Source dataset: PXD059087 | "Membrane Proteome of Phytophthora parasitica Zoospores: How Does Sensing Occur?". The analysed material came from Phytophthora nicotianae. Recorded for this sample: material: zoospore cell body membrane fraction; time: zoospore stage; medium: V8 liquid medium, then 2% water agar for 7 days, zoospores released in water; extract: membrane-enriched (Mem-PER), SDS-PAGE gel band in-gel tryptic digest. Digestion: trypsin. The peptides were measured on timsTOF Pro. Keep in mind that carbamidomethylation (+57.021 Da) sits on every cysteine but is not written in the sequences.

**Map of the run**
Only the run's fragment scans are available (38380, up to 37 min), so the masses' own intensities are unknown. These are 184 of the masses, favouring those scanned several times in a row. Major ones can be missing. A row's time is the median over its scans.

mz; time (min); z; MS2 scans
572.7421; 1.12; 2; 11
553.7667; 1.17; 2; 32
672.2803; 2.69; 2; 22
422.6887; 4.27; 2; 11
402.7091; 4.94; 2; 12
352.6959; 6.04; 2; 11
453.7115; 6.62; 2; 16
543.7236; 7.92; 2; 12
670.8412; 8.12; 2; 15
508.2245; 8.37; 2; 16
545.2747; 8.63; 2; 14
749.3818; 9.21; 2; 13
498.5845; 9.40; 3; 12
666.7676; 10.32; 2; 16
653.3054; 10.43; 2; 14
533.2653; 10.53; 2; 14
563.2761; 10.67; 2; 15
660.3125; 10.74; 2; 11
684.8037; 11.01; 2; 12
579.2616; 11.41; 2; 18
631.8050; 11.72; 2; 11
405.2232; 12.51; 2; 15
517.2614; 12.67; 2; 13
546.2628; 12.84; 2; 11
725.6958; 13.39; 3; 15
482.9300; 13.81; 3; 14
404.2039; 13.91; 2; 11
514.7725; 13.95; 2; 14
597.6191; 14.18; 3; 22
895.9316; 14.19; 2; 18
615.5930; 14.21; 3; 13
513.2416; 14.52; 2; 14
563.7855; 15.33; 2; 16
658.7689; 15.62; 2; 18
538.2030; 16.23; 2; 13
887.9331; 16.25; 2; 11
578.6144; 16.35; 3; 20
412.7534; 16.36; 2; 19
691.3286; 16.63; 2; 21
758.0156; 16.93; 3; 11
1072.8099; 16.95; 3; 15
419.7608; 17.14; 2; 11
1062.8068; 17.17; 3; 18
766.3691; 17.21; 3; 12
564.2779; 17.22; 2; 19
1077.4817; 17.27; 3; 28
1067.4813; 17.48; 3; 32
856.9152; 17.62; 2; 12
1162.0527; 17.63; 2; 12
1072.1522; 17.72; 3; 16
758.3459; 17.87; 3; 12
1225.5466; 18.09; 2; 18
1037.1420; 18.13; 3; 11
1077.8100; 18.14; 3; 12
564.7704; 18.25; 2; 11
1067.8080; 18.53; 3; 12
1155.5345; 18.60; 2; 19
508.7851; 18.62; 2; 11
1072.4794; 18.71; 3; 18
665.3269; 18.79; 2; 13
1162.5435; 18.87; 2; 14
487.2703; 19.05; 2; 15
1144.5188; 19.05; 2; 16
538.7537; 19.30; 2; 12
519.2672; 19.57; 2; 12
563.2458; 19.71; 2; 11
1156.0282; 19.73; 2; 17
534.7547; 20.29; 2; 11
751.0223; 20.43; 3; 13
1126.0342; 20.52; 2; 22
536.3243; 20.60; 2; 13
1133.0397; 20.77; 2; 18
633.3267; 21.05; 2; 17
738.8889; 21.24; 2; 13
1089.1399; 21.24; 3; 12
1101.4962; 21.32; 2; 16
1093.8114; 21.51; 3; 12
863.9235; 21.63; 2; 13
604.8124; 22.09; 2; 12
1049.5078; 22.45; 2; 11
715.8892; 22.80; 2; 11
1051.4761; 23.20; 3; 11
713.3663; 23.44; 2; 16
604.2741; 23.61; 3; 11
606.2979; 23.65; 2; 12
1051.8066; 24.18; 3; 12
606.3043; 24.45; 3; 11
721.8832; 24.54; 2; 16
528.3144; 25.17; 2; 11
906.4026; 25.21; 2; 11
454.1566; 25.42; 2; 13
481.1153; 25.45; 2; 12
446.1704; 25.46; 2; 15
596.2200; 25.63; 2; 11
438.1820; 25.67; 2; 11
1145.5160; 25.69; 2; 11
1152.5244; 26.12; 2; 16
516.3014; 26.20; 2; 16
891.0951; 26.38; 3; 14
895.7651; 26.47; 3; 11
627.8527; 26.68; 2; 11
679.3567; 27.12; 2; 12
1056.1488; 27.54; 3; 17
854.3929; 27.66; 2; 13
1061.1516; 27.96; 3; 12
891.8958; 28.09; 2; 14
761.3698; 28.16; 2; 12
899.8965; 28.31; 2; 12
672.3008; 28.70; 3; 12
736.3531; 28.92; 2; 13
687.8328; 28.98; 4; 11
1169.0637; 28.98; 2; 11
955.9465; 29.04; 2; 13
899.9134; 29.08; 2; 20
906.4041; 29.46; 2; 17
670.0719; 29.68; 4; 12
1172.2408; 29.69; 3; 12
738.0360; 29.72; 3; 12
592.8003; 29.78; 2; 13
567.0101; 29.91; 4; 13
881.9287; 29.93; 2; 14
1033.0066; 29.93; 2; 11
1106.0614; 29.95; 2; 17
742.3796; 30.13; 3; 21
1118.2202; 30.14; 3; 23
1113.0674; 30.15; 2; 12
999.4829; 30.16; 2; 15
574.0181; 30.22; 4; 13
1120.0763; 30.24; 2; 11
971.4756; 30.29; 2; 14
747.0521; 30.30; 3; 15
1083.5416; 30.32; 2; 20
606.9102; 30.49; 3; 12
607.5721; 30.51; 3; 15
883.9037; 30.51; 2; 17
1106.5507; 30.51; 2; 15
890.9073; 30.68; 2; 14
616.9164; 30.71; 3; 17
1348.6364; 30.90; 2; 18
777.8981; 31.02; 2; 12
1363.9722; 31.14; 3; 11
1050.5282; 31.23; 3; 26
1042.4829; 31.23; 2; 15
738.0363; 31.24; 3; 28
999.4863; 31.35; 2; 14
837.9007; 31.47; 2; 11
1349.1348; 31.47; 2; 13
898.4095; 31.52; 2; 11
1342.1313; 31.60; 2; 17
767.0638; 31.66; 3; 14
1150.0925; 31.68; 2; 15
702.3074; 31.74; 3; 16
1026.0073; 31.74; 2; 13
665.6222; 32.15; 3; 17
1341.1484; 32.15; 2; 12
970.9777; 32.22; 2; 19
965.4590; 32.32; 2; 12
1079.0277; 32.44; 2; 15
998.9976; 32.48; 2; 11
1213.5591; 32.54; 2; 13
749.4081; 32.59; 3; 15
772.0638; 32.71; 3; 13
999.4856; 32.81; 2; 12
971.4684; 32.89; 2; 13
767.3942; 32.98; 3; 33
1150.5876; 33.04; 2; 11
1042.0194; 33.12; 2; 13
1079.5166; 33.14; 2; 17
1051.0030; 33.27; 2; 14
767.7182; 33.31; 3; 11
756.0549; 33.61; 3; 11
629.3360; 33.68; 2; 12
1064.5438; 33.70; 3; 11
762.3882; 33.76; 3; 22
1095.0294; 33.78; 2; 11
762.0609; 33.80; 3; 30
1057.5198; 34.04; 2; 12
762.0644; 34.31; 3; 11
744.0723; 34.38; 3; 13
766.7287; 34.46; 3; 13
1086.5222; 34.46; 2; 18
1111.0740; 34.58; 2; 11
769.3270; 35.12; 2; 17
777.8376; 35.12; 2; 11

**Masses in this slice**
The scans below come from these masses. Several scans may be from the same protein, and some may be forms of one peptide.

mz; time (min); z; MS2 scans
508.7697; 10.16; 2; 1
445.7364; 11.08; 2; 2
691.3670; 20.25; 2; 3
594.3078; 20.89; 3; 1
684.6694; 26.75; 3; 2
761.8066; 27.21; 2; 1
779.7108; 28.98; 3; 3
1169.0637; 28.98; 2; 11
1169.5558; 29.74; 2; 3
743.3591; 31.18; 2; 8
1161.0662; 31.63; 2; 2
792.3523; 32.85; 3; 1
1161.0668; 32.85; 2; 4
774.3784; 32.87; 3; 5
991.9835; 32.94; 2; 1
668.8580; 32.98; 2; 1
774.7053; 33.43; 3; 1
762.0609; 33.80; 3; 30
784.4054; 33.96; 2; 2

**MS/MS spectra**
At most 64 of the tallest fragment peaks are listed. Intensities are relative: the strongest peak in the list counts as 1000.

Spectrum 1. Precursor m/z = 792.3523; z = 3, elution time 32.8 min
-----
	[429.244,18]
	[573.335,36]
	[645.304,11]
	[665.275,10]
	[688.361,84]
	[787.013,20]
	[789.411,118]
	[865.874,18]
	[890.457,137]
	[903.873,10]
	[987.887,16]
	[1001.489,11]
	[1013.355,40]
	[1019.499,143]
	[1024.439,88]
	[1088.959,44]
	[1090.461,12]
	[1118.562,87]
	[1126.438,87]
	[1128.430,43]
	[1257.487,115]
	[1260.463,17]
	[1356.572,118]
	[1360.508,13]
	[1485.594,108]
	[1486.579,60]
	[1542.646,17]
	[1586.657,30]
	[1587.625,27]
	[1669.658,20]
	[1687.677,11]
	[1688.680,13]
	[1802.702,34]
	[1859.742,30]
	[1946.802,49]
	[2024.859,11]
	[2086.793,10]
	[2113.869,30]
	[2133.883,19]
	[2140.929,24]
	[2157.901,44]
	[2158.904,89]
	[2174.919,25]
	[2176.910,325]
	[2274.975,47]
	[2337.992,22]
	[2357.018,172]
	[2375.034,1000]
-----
Peptide: VVETSEGEQLM(ox)VETTDGDIIR with a calcium ion in place of two protons (+37.947 Da); the site is not settled
Confidence: 90%
Other contenders: none
Source protein: EF-hand domain-containing protein (L914_07980, W2GYU6)
What each peak is:
mz,ion
573.335,y(5)+
645.304,b(6)+
688.361,y(6)+
789.411,y(7)+
865.874,y(15)++
890.457,y(8)+
1001.489,y(9)-H2O+
1019.499,y(9)+
1024.439,y(18)++
1088.959,y(19)++
1118.562,y(10)+
1257.487,b(11)+
1356.572,b(12)+
1485.594,b(13)+
1586.657,b(14)+
1669.658,b(15)-H2O+
1687.677,b(15)+
1688.680,b(15)+ M+1
1802.702,b(16)+
1859.742,b(17)+
1946.802,y(17)+
2158.904,y(19)-H2O+
2176.910,y(19)+
2375.034,precursor+

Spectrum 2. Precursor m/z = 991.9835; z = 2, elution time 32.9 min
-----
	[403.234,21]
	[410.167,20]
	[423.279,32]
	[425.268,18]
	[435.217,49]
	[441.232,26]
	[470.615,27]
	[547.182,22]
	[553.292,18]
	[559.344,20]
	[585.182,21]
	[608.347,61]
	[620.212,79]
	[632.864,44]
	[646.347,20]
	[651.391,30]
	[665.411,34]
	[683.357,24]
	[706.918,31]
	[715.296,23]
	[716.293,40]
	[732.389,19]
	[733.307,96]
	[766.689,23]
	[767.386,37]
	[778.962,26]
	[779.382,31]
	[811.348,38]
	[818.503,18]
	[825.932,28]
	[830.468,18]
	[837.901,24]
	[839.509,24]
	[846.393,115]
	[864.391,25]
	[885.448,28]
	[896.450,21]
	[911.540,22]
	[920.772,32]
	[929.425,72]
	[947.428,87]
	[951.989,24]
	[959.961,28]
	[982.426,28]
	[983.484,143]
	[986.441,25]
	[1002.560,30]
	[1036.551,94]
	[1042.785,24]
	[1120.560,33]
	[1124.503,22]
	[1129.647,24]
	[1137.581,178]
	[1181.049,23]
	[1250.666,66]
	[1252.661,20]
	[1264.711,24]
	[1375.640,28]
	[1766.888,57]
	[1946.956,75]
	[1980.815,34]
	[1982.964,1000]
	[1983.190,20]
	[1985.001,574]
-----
Peptide: SENSSDLLTGEELGQLYK
Confidence: 90%
Other contenders: none
Source protein: phosphopyruvate hydratase (L916_07139, W2J6B1)
What each peak is:
mz,ion
608.347,y(5)+
620.212,b(6)+
715.296,b(7)-H2O+
733.307,b(7)+
846.393,b(8)+
929.425,b(9)-H2O+
947.428,b(9)+
983.484,precursor-NH3++
986.441,b(10)-H2O+
1036.551,y(9)+
1120.560,y(10)-NH3+
1137.581,y(10)+
1250.666,y(11)+
1375.640,b(13)+
1766.888,y(16)+
1982.964,precursor+

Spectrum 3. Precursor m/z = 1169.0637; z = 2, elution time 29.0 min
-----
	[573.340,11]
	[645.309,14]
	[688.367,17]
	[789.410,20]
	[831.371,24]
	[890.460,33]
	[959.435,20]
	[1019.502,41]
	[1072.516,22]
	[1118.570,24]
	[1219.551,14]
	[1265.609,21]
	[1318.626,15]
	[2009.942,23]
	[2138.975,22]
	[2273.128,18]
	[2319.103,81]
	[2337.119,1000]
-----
Against scan 1, this peptide measures about 37.92 Da lighter. The peaks in common include scan 1's b(6)+, y(5)+, y(6)+, y(7)+, y(8)+, y(9)+ and y(10)+. Moved by the same mass: scan 1's b(11)+ to 1219.551, b(12)+ to 1318.626, y(19)+ to 2138.975.
Peptide: VVETSEGEQLM(ox)VETTDGDIIR
Confidence: 99%
Other contenders: none
Source protein: EF-hand domain-containing protein (L914_07980, W2GYU6)
What each peak is:
mz,ion
573.340,y(5)+
645.309,b(6)+
688.367,y(6)+
789.410,y(7)+
831.371,b(8)+
890.460,y(8)+
959.435,b(9)+
1019.502,y(9)+
1072.516,b(10)+
1118.570,y(10)+
1219.551,b(11)+
1265.609,y(11)+
1318.626,b(12)+
2009.942,y(18)+
2138.975,y(19)+
2337.119,precursor+

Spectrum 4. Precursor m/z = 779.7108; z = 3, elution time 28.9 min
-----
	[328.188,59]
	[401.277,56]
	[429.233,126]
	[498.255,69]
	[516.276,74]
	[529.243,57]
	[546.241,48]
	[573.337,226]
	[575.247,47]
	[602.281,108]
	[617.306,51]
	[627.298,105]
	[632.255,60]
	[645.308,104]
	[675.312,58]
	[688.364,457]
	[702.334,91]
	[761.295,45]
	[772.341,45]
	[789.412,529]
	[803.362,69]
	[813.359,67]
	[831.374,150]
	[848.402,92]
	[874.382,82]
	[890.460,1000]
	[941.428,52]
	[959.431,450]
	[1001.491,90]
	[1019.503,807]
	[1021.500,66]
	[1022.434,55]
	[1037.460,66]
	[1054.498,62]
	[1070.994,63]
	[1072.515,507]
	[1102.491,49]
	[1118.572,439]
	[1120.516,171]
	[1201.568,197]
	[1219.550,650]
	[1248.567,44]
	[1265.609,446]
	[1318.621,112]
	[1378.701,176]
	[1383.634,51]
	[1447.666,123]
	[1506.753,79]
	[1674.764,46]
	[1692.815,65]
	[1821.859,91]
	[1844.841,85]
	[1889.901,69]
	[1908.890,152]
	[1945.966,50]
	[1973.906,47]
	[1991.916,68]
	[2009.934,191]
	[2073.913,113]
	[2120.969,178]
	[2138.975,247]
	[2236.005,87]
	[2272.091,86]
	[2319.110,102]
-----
The same neutral mass as scan 3, at another charge and at about the same time. The peaks in common include that scan's y(6)+, y(7)+, y(8)+, y(9)+, y(10)+, y(11)+, y(18)+ and y(19)+.
Peptide: VVETSEGEQLM(ox)VETTDGDIIR
Confidence: 99%
Other contenders: none
Source protein: EF-hand domain-containing protein (L914_07980, W2GYU6)
What each peak is:
mz,ion
328.188,b(3)+
429.233,b(4)+
498.255,b(5)-H2O+
573.337,y(5)+
627.298,b(6)-H2O+
645.308,b(6)+
688.364,y(6)+
702.334,b(7)+
789.412,y(7)+
813.359,b(8)-H2O+
831.374,b(8)+
890.460,y(8)+
941.428,b(9)-H2O+
959.431,b(9)+
1001.491,y(9)-H2O+
1019.503,y(9)+
1054.498,b(10)-H2O+
1072.515,b(10)+
1118.572,y(10)+
1219.550,b(11)+
1265.609,y(11)+
1318.621,b(12)+
1378.701,y(12)+
1447.666,b(13)+
1506.753,y(13)+
1692.815,y(15)+
1821.859,y(16)+
1908.890,y(17)+
1991.916,y(18)-H2O+
2009.934,y(18)+
2120.969,y(19)-H2O+
2138.975,y(19)+

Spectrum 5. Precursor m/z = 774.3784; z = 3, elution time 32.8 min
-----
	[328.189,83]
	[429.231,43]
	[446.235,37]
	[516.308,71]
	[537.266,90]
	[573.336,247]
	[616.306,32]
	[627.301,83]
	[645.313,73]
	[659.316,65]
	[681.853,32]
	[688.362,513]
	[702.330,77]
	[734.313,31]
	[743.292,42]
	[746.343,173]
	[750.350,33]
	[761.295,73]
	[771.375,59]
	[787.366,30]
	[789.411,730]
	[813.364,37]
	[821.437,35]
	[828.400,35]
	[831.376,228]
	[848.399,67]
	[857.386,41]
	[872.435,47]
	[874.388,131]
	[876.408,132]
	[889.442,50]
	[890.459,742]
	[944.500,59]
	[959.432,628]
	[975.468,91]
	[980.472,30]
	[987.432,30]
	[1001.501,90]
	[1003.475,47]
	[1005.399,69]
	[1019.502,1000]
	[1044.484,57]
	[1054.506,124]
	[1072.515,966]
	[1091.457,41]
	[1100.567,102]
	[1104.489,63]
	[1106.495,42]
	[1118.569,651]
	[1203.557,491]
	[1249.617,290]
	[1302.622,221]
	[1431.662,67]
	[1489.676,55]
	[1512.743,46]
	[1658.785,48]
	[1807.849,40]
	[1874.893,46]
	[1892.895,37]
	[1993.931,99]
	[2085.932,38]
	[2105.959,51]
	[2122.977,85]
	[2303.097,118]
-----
Against scan 4, the neutral mass is about 16.00 Da lighter. Recurring here: that scan's b(9)+, b(10)+, y(5)+, y(6)+, y(7)+, y(8)+, y(9)+ and y(10)+. Shifted by that mass: scan 4's b(11)+ to 1203.557, b(12)+ to 1302.622, b(13)+ to 1431.662, y(11)+ to 1249.617, y(17)+ to 1892.895.
Peptide: VVETSEGEQLMVETTDGDIIR
Confidence: 99%
Other contenders: none
Source protein: EF-hand domain-containing protein (L914_07980, W2GYU6)
What each peak is:
mz,ion
328.189,b(3)+
429.231,b(4)+
516.308,y(4)+
573.336,y(5)+
616.306,y(11)-H2O++
627.301,b(6)-H2O+
645.313,b(6)+
681.853,y(12)++
688.362,y(6)+
702.330,b(7)+
789.411,y(7)+
813.364,b(8)-H2O+
831.376,b(8)+
890.459,y(8)+
959.432,b(9)+
1001.501,y(9)-H2O+
1019.502,y(9)+
1054.506,b(10)-H2O+
1072.515,b(10)+
1100.567,y(10)-H2O+
1118.569,y(10)+
1203.557,b(11)+
1249.617,y(11)+
1302.622,b(12)+
1431.662,b(13)+
1658.785,y(15)-H2O+
1874.893,y(17)-H2O+
1892.895,y(17)+
1993.931,y(18)+
2105.959,y(19)-NH3+
2122.977,y(19)+

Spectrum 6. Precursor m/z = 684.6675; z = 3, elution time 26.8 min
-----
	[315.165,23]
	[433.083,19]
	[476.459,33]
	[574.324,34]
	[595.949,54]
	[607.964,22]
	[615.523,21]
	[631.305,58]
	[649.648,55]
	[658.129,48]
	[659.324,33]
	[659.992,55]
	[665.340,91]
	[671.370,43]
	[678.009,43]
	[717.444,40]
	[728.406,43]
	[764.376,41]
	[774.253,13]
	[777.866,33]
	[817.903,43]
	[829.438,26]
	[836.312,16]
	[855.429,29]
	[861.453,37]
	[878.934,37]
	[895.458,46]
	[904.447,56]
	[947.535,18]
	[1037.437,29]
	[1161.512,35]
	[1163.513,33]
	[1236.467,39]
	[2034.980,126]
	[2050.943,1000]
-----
Peptide: no reliable match

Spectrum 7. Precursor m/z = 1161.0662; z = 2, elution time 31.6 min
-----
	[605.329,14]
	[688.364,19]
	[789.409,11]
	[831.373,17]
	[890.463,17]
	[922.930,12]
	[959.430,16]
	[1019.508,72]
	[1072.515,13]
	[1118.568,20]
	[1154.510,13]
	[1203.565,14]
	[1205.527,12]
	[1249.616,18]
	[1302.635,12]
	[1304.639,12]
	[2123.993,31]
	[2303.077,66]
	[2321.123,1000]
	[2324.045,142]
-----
Same neutral mass as scan 5, at another charge. The peaks in common include that scan's b(11)+, b(12)+, y(6)+, y(7)+, y(8)+, y(9)+, y(10)+ and y(11)+.
Peptide: VVETSEGEQLMVETTDGDIIR
Confidence: 90%
Other contenders: none
Source protein: EF-hand domain-containing protein (L914_07980, W2GYU6)
What each peak is:
mz,ion
688.364,y(6)+
789.409,y(7)+
831.373,b(8)+
890.463,y(8)+
959.430,b(9)+
1019.508,y(9)+
1072.515,b(10)+
1118.568,y(10)+
1203.565,b(11)+
1249.616,y(11)+
1302.635,b(12)+
2321.123,precursor+

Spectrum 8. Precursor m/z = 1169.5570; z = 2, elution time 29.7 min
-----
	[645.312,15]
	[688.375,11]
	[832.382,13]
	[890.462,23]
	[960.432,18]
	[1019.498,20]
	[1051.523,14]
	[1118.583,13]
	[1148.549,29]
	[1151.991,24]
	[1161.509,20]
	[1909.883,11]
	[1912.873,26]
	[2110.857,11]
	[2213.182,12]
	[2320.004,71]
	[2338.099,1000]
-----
Against scan 3, this peptide measures about 0.99 Da heavier. Recurring here: scan 3's b(6)+, y(6)+, y(8)+, y(9)+ and y(10)+. Moved by the same mass: that scan's b(9)+ to 960.432.
Peptide: VVETSEGEQ(deam)LM(ox)VETTDGDIIR
Confidence: 80%
Other contenders: none
Source protein: EF-hand domain-containing protein (L914_07980, W2GYU6), if the peptide is right
What each peak is:
mz,ion
645.312,b(6)+
688.375,y(6)+
890.462,y(8)+
960.432,b(9)+
1019.498,y(9)+
1118.583,y(10)+
1909.883,y(17)+
2338.099,precursor+

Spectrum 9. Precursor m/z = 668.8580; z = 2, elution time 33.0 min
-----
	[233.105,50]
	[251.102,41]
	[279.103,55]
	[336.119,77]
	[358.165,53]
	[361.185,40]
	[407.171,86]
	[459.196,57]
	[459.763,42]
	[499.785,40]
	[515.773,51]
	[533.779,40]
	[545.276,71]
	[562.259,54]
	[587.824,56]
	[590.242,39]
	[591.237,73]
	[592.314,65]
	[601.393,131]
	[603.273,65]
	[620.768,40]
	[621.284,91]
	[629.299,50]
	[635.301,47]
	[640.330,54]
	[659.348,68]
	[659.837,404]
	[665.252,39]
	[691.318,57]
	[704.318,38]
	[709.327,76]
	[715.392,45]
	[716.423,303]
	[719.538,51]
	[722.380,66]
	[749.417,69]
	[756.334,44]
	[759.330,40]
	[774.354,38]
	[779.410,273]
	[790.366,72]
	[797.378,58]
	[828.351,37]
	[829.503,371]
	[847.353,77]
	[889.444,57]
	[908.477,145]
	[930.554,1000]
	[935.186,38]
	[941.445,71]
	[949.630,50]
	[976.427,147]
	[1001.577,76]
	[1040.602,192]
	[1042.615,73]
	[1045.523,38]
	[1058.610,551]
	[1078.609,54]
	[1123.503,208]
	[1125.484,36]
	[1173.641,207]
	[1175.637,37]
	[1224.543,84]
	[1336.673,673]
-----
Peptide: YDGATLDELLVK
Confidence: 99%
Other contenders: none
Source protein: 5-methyltetrahydropteroyltriglutamate--homocysteine S-methyltransferase (L915_05555, W2H6F3)
What each peak is:
mz,ion
251.102,a(2)+
279.103,b(2)+
336.119,b(3)+
601.393,y(5)+
603.273,b(6)-H2O+
621.284,b(6)+
716.423,y(6)+
829.503,y(7)+
847.353,b(8)-H2O+
930.554,y(8)+
1001.577,y(9)+
1040.602,y(10)-H2O+
1058.610,y(10)+
1173.641,y(11)+

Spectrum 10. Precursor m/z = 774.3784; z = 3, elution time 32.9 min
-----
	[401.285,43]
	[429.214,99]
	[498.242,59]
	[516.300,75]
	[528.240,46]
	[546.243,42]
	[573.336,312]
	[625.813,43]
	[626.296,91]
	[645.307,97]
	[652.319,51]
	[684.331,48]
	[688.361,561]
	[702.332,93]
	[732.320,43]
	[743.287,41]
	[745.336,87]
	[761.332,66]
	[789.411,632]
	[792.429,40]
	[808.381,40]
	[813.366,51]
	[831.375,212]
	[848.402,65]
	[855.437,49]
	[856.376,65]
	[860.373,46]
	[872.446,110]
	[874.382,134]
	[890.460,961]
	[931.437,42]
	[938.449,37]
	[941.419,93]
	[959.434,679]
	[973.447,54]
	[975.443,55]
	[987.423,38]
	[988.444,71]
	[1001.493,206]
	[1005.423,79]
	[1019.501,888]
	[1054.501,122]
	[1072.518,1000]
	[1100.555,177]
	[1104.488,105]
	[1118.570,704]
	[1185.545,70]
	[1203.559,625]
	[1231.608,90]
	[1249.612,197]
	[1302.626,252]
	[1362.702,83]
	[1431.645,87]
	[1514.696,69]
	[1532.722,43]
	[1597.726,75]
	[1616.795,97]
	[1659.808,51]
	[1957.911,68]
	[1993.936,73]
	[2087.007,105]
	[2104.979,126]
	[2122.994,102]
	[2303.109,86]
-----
Same precursor as scan 5 and at about the same time. Recurring here: that scan's y(6)+, y(7)+, y(8)+, y(9)+, y(10)+, y(11)+, y(18)+ and y(19)+.
Peptide: VVETSEGEQLMVETTDGDIIR
Confidence: 99%
Other contenders: none
Source protein: EF-hand domain-containing protein (L914_07980, W2GYU6)
What each peak is:
mz,ion
401.285,y(3)+
573.336,y(5)+
645.307,b(6)+
688.361,y(6)+
702.332,b(7)+
789.411,y(7)+
813.366,b(8)-H2O+
831.375,b(8)+
872.446,y(8)-H2O+
890.460,y(8)+
931.437,a(9)+
941.419,b(9)-H2O+
959.434,b(9)+
1001.493,y(9)-H2O+
1019.501,y(9)+
1054.501,b(10)-H2O+
1072.518,b(10)+
1100.555,y(10)-H2O+
1118.570,y(10)+
1185.545,b(11)-H2O+
1203.559,b(11)+
1231.608,y(11)-H2O+
1249.612,y(11)+
1302.626,b(12)+
1362.702,y(12)+
1514.696,b(14)-H2O+
1532.722,b(14)+
1993.936,y(18)+
2104.979,y(19)-H2O+
2122.994,y(19)+

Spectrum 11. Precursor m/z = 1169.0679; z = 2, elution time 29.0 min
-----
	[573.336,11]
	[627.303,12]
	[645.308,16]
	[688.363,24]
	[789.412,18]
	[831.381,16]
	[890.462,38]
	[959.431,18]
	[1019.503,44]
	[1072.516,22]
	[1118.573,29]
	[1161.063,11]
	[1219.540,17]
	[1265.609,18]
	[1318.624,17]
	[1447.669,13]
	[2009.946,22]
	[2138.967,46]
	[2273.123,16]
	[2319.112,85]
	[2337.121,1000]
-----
The same precursor as scan 3 and at about the same time. The peaks in common include scan 3's y(6)+, y(7)+, y(8)+, y(9)+, y(10)+, y(11)+, y(18)+ and y(19)+.
Peptide: VVETSEGEQLM(ox)VETTDGDIIR
Confidence: 99%
Other contenders: none
Source protein: EF-hand domain-containing protein (L914_07980, W2GYU6)
What each peak is:
mz,ion
573.336,y(5)+
627.303,b(6)-H2O+
645.308,b(6)+
688.363,y(6)+
789.412,y(7)+
831.381,b(8)+
890.462,y(8)+
959.431,b(9)+
1019.503,y(9)+
1072.516,b(10)+
1118.573,y(10)+
1219.540,b(11)+
1265.609,y(11)+
1318.624,b(12)+
1447.669,b(13)+
2009.946,y(18)+
2138.967,y(19)+
2337.121,precursor+

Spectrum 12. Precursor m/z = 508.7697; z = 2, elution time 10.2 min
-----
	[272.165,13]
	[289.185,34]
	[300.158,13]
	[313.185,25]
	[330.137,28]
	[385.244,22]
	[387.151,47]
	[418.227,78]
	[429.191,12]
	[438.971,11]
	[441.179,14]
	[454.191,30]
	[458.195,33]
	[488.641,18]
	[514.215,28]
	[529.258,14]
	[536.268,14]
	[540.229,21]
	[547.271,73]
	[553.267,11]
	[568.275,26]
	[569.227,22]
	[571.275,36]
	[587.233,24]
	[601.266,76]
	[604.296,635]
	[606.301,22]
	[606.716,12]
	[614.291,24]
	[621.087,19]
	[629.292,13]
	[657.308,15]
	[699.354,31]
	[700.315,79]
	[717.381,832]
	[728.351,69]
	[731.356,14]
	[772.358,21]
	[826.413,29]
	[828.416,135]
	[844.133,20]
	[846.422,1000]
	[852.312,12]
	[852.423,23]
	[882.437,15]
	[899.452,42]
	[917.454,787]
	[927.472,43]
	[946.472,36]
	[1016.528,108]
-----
Peptide: VAEIGEEAAK
Confidence: 99%
Other contenders: none
Source protein: 5-methyltetrahydropteroyltriglutamate--homocysteine S-methyltransferase (L915_05555, W2H6F3)
What each peak is:
mz,ion
272.165,a(3)+
289.185,y(3)+
300.158,b(3)+
387.151,internal GEEA
418.227,y(4)+
529.258,y(5)-H2O+
547.271,y(5)+
604.296,y(6)+
699.354,y(7)-H2O+
717.381,y(7)+
728.351,b(7)+
828.416,y(8)-H2O+
846.422,y(8)+
852.423,b(9)-H2O+
899.452,y(9)-H2O+
917.454,y(9)+
1016.528,precursor+

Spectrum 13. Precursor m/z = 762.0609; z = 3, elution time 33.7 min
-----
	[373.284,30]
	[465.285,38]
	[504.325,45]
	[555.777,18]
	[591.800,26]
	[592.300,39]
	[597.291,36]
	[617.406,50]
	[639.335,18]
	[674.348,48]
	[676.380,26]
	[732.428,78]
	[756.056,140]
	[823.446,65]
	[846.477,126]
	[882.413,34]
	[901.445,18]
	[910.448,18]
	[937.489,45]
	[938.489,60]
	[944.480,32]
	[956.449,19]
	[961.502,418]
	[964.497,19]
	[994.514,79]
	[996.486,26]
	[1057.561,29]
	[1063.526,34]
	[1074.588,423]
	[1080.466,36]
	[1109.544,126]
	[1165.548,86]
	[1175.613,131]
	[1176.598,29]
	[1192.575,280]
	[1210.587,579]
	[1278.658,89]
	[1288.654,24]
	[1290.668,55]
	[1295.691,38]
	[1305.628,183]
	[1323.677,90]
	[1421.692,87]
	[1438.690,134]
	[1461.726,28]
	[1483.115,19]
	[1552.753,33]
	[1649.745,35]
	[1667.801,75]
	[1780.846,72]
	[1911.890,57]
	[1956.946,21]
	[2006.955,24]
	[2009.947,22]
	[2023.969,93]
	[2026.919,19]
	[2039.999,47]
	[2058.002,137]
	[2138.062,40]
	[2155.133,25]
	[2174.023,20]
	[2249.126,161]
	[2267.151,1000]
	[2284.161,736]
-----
Peptide: no peptide assigned
A peptide near this m/z would explain some peaks: IITHPNFNGNTLDNDIMLIK, charge 3, m/z 761.73; its peaks: y(3)+ 373.284, b(4)+ 465.285, y(4)+ 504.325, y(5)+ 617.406, b(6)+ 676.380, y(6)+ 732.428, b(7)+ 823.446, y(7)+ 846.477, b(8)+ 937.489, y(8)+ 961.502, b(9)+ 994.514, y(9)+ 1074.588

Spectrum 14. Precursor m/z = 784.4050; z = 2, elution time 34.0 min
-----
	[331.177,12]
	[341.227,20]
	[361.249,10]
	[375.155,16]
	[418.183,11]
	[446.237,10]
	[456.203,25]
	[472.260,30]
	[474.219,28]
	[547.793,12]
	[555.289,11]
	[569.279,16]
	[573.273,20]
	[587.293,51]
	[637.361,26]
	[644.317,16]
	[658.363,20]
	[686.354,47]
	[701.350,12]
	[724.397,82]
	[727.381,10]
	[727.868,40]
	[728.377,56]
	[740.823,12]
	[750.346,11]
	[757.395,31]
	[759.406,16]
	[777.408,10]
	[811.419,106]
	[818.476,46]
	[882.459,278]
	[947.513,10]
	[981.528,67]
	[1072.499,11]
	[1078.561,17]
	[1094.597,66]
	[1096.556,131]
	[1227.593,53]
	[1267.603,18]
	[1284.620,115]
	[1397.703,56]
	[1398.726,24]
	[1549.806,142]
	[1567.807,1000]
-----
Peptide: IGIGMDVASSEFLTK
Confidence: 99%
Other contenders: none
Source protein: phosphopyruvate hydratase (L916_07139, W2J6B1)
What each peak is:
mz,ion
361.249,y(3)+
472.260,b(5)+
569.279,b(6)-H2O+
587.293,b(6)+
637.361,y(5)+
658.363,a(7)+
686.354,b(7)+
724.397,y(6)+
727.868,y(14)++
757.395,b(8)+
811.419,y(7)+
882.459,y(8)+
981.528,y(9)+
1078.561,y(10)-H2O+
1096.556,y(10)+
1227.593,y(11)+
1267.603,y(12)-NH3+
1284.620,y(12)+
1397.703,y(13)+
1567.807,precursor+
Probably co-isolated: STGEVFEPVFLSAGK, charge 2, m/z 784.41; its peaks: b(4)+ 375.155, b(5)+ 474.219, y(8)+ 818.476, y(10)+ 1094.597

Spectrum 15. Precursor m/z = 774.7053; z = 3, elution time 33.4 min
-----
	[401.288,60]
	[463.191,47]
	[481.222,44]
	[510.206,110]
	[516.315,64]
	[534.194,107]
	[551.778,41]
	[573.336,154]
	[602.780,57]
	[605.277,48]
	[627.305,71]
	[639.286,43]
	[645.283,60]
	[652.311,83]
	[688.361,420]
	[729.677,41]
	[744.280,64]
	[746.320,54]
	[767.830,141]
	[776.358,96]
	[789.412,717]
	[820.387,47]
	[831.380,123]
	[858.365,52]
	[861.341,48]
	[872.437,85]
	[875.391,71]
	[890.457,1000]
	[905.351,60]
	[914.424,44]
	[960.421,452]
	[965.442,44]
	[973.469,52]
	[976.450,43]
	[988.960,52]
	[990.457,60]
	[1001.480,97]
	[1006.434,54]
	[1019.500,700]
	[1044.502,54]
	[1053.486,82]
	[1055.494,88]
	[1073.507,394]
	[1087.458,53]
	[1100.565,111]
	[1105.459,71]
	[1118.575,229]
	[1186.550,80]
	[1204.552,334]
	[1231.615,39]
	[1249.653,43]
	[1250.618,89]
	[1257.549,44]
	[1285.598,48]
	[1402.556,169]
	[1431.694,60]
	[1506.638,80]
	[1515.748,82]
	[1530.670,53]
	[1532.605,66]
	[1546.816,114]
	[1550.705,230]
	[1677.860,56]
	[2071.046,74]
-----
Against scan 7, this peptide measures about 0.98 Da heavier. Shared peaks include that scan's b(8)+, y(6)+, y(7)+, y(8)+, y(9)+ and y(10)+. Shifted by that mass: scan 7's b(9)+ to 960.421, b(10)+ to 1073.507, b(11)+ to 1204.552.
Peptide: VVETSEGEQ(deam)LMVETTDGDIIR
Confidence: 99%
Other contenders: none
Source protein: EF-hand domain-containing protein (L914_07980, W2GYU6)
What each peak is:
mz,ion
401.288,y(3)+
516.315,y(4)+
573.336,y(5)+
627.305,b(6)-H2O+
688.361,y(6)+
789.412,y(7)+
831.380,b(8)+
872.437,y(8)-H2O+
890.457,y(8)+
960.421,b(9)+
988.960,y(18)-H2O++
1001.480,y(9)-H2O+
1019.500,y(9)+
1053.486,y(19)-H2O++
1055.494,b(10)-H2O+
1073.507,b(10)+
1100.565,y(10)-H2O+
1118.575,y(10)+
1186.550,b(11)-H2O+
1204.552,b(11)+
1231.615,y(11)-H2O+
1285.598,b(12)-H2O+

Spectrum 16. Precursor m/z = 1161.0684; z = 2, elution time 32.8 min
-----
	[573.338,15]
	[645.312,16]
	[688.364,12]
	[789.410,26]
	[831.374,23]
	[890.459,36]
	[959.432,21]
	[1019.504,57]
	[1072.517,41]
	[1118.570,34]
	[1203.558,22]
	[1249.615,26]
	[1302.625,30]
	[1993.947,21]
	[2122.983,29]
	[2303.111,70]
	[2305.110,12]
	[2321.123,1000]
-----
Same precursor as scan 7. The peaks in common include scan 7's b(11)+, b(12)+, y(6)+, y(7)+, y(8)+, y(9)+, y(10)+ and y(11)+.
Peptide: VVETSEGEQLMVETTDGDIIR
Confidence: 99%
Other contenders: none
Source protein: EF-hand domain-containing protein (L914_07980, W2GYU6)
What each peak is:
mz,ion
573.338,y(5)+
645.312,b(6)+
688.364,y(6)+
789.410,y(7)+
831.374,b(8)+
890.459,y(8)+
959.432,b(9)+
1019.504,y(9)+
1072.517,b(10)+
1118.570,y(10)+
1203.558,b(11)+
1249.615,y(11)+
1302.625,b(12)+
1993.947,y(18)+
2122.983,y(19)+
2321.123,precursor+

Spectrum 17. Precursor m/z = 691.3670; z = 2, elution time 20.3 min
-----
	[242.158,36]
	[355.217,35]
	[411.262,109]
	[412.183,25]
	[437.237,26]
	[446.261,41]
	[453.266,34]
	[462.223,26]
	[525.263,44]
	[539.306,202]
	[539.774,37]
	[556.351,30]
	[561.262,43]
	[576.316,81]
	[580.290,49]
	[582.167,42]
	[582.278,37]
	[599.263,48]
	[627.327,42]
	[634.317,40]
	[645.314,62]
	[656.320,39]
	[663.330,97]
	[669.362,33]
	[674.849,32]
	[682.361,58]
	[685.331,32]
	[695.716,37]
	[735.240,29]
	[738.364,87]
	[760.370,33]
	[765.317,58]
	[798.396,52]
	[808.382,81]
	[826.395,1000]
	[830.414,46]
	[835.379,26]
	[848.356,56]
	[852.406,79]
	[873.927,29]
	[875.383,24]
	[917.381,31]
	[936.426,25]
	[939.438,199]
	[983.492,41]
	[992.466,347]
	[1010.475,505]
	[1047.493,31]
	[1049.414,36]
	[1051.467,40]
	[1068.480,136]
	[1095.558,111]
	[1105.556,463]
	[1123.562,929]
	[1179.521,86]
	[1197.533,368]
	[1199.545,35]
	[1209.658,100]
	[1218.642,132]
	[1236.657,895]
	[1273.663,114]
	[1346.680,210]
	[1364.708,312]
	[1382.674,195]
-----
Peptide: unidentified
A peptide near this m/z would explain some peaks: ALEESNYELEGK, charge 2, m/z 691.33; its peaks: y(4)+ 446.261, y(6)+ 738.364, y(7)+ 852.406, y(8)+ 939.438, y(9)+ 1068.480, y(10)+ 1197.533

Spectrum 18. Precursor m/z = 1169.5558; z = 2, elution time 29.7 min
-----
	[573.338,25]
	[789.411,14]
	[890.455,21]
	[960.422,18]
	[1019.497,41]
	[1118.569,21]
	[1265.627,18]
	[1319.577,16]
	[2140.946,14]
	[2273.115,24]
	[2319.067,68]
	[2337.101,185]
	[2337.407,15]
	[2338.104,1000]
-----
Compared with scan 11, this peptide measures about 0.98 Da heavier. The peaks in common include that scan's y(5)+, y(7)+, y(8)+, y(9)+, y(10)+ and y(11)+. Shifted by that mass: scan 11's b(9)+ to 960.422.
Peptide: VVETSEGEQ(deam)LM(ox)VETTDGDIIR
Confidence: 65%
Other contenders: VVETSEGEQLM(ox)VETTDGDIIR isolated at M+1, probability 15%
A deamidated peptide is hard to tell from a heavier isotope of the unmodified one.
Source protein: EF-hand domain-containing protein (L914_07980, W2GYU6), if the peptide is right
What each peak is, assuming the first:
mz,ion
573.338,y(5)+
789.411,y(7)+
890.455,y(8)+
960.422,b(9)+
1019.497,y(9)+
1118.569,y(10)+
1265.627,y(11)+
2338.104,precursor+

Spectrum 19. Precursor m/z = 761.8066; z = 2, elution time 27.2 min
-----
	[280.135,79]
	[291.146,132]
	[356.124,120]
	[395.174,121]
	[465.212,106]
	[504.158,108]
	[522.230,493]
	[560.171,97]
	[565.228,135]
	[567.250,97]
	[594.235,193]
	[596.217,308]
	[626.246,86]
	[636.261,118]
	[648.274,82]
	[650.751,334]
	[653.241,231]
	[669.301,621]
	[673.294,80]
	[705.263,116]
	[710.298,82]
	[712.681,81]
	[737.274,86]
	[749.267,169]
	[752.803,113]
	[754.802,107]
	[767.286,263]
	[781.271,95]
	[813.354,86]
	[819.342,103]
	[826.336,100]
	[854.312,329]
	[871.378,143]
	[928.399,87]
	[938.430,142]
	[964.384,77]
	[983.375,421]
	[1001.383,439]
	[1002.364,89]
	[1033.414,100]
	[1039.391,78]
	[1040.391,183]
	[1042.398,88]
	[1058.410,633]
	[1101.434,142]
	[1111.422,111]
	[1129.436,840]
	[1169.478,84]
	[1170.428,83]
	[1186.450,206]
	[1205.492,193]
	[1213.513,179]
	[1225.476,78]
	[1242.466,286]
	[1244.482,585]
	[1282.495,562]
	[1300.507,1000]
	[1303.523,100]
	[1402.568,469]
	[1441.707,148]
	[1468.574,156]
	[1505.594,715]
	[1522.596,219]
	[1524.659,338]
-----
Peptide: FSSCGGGGGSFGAGGGFG
Confidence: 98%
Other contenders: none
What each peak is:
mz,ion
465.212,y(6)+
522.230,y(7)+
596.217,b(6)+
653.241,b(7)+
669.301,y(8)+
749.267,b(9)-H2O+
752.803,precursor-H2O++
767.286,b(9)+
813.354,y(10)+
854.312,b(10)+
983.375,b(11)-H2O+
1001.383,b(11)+
1040.391,b(12)-H2O+
1058.410,b(12)+
1111.422,b(13)-H2O+
1129.436,b(13)+
1186.450,b(14)+
1225.476,b(15)-H2O+
1282.495,b(16)-H2O+
1300.507,b(16)+

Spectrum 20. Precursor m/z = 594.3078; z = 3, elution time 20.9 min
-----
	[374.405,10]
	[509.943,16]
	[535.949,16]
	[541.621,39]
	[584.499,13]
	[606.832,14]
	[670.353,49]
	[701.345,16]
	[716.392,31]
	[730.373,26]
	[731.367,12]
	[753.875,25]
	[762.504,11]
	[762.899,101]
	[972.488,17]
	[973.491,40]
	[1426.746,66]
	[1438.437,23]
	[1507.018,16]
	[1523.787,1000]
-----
Peptide: ASVPSGASTGIHEAVELR
Confidence: 60%
Other contenders: none
Source protein: phosphopyruvate hydratase (L916_07139, W2J6B1), if the peptide is right
What each peak is:
mz,ion
541.621,y(16)+++
670.353,y(13)++
716.392,y(6)+
753.875,y(15)-NH3++
1426.746,y(14)+
1523.787,y(15)+

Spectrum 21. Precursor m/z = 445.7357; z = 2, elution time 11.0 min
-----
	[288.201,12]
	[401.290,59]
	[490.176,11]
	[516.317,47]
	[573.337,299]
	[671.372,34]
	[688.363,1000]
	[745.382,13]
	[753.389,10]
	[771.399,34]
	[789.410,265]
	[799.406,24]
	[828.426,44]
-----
Compared with scan 5, the neutral mass is about 1430.66 Da lighter. Shared peaks include that scan's y(4)+, y(5)+, y(6)+ and y(7)+.
Peptide: TTDGDIIR
Confidence: 99%
Other contenders: none
Source protein: EF-hand domain-containing protein (L914_07980, W2GYU6)
What each peak is:
mz,ion
288.201,y(2)+
401.290,y(3)+
490.176,b(5)+
516.317,y(4)+
573.337,y(5)+
688.363,y(6)+
771.399,y(7)-H2O+
789.410,y(7)+

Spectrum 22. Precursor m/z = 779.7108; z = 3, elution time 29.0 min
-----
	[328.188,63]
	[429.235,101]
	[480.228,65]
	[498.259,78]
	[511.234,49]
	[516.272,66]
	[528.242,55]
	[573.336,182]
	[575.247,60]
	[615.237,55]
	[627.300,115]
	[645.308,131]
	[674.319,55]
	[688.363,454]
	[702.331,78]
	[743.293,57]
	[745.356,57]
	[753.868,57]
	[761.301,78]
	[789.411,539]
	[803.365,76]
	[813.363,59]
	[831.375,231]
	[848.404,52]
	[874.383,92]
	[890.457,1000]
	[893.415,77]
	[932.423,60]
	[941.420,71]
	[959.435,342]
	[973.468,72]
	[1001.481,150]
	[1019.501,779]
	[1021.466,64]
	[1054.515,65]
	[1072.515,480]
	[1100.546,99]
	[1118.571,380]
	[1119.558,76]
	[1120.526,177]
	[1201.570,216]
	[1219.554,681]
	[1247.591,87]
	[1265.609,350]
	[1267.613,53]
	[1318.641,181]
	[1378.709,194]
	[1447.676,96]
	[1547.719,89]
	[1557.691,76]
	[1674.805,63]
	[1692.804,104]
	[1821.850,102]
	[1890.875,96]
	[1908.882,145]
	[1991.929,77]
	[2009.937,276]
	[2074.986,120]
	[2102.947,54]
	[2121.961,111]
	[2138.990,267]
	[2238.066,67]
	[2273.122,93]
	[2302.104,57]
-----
The same precursor as scan 4 and at about the same time. Recurring here: scan 4's y(10)+, y(11)+, y(12)+, y(15)+, y(16)+, y(17)+, y(18)+ and y(19)+.
Peptide: VVETSEGEQLM(ox)VETTDGDIIR
Confidence: 99%
Other contenders: none
Source protein: EF-hand domain-containing protein (L914_07980, W2GYU6)
What each peak is:
mz,ion
328.188,b(3)+
429.235,b(4)+
498.259,b(5)-H2O+
516.272,b(5)+
573.336,y(5)+
627.300,b(6)-H2O+
645.308,b(6)+
688.363,y(6)+
702.331,b(7)+
745.356,y(13)-NH3++
753.868,y(13)++
789.411,y(7)+
813.363,b(8)-H2O+
831.375,b(8)+
890.457,y(8)+
941.420,b(9)-H2O+
959.435,b(9)+
1001.481,y(9)-H2O+
1019.501,y(9)+
1054.515,b(10)-H2O+
1072.515,b(10)+
1100.546,y(10)-H2O+
1118.571,y(10)+
1219.554,b(11)+
1247.591,y(11)-H2O+
1265.609,y(11)+
1318.641,b(12)+
1378.709,y(12)+
1447.676,b(13)+
1674.805,y(15)-H2O+
1692.804,y(15)+
1821.850,y(16)+
1890.875,y(17)-H2O+
1908.882,y(17)+
1991.929,y(18)-H2O+
2009.937,y(18)+
2074.986,y(19)-CH4SO+
2121.961,y(19)-NH3+
2138.990,y(19)+
2238.066,y(20)+

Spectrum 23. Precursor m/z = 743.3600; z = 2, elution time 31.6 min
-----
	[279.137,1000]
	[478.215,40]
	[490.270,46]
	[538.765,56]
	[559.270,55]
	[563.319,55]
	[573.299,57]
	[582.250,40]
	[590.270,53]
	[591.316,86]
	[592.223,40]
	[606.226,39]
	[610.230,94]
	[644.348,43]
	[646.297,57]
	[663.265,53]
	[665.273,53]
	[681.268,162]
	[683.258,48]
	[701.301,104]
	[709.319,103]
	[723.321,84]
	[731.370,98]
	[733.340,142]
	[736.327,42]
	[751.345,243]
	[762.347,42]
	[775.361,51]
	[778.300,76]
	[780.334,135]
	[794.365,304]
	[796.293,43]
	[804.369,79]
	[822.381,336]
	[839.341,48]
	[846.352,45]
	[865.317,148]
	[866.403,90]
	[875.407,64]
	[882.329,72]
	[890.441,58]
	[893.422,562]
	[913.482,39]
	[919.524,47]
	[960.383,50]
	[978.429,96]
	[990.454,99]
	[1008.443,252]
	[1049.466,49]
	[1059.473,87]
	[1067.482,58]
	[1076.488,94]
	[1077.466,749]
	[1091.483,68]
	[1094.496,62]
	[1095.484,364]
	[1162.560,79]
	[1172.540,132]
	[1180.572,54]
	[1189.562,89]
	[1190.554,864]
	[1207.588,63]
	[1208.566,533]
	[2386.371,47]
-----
Peptide: no confident match

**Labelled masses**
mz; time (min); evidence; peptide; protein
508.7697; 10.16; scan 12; VAEIGEEAAK; 5-methyltetrahydropteroyltriglutamate--homocysteine S-methyltransferase (W2H6F3)
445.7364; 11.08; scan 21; TTDGDIIR; EF-hand domain-containing protein (W2GYU6)
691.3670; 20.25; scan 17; unknown; -
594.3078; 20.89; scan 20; ASVPSGASTGIHEAVELR (uncertain); phosphopyruvate hydratase (W2J6B1), if the peptide is right
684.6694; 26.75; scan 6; unknown; -
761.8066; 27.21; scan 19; FSSCGGGGGSFGAGGGFG; -
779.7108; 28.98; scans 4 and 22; VVETSEGEQLM(ox)VETTDGDIIR; EF-hand domain-containing protein (W2GYU6)
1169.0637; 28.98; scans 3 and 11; VVETSEGEQLM(ox)VETTDGDIIR; EF-hand domain-containing protein (W2GYU6)
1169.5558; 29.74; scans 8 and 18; VVETSEGEQ(deam)LM(ox)VETTDGDIIR (uncertain); EF-hand domain-containing protein (W2GYU6), if the peptide is right
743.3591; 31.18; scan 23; unknown; -
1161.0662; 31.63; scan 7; VVETSEGEQLMVETTDGDIIR; EF-hand domain-containing protein (W2GYU6)
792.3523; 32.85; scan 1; VVETSEGEQLM(ox)VETTDGDIIR and a calcium ion in place of two protons (+37.947 Da), position not fixed by the fragments; EF-hand domain-containing protein (W2GYU6)
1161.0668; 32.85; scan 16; VVETSEGEQLMVETTDGDIIR; EF-hand domain-containing protein (W2GYU6)
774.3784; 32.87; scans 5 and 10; VVETSEGEQLMVETTDGDIIR; EF-hand domain-containing protein (W2GYU6)
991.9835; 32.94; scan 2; SENSSDLLTGEELGQLYK; phosphopyruvate hydratase (W2J6B1)
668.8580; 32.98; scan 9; YDGATLDELLVK; 5-methyltetrahydropteroyltriglutamate--homocysteine S-methyltransferase (W2H6F3)
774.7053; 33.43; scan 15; VVETSEGEQ(deam)LMVETTDGDIIR; EF-hand domain-containing protein (W2GYU6)
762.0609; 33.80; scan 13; unknown; -
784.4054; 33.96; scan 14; IGIGMDVASSEFLTK; phosphopyruvate hydratase (W2J6B1)

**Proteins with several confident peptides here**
- Scans 1, 3, 4, 5, 7, 10, 11, 15, 16, 21 and 22: 2 peptides of EF-hand domain-containing protein (L914_07980, W2GYU6). These scans cover residues 328-348 of its 375 residues. Scans 8 and 18 may belong here too.
- Scans 2 and 14: 2 peptides of phosphopyruvate hydratase (L916_07139, W2J6B1). These scans cover residues 316-330 and 340-357 of its 512 residues. Scan 20 may belong here too.
- Scans 9 and 12: 2 peptides of 5-methyltetrahydropteroyltriglutamate--homocysteine S-methyltransferase (L915_05555, W2H6F3). These scans cover residues 170-181 and 375-384 of its 767 residues.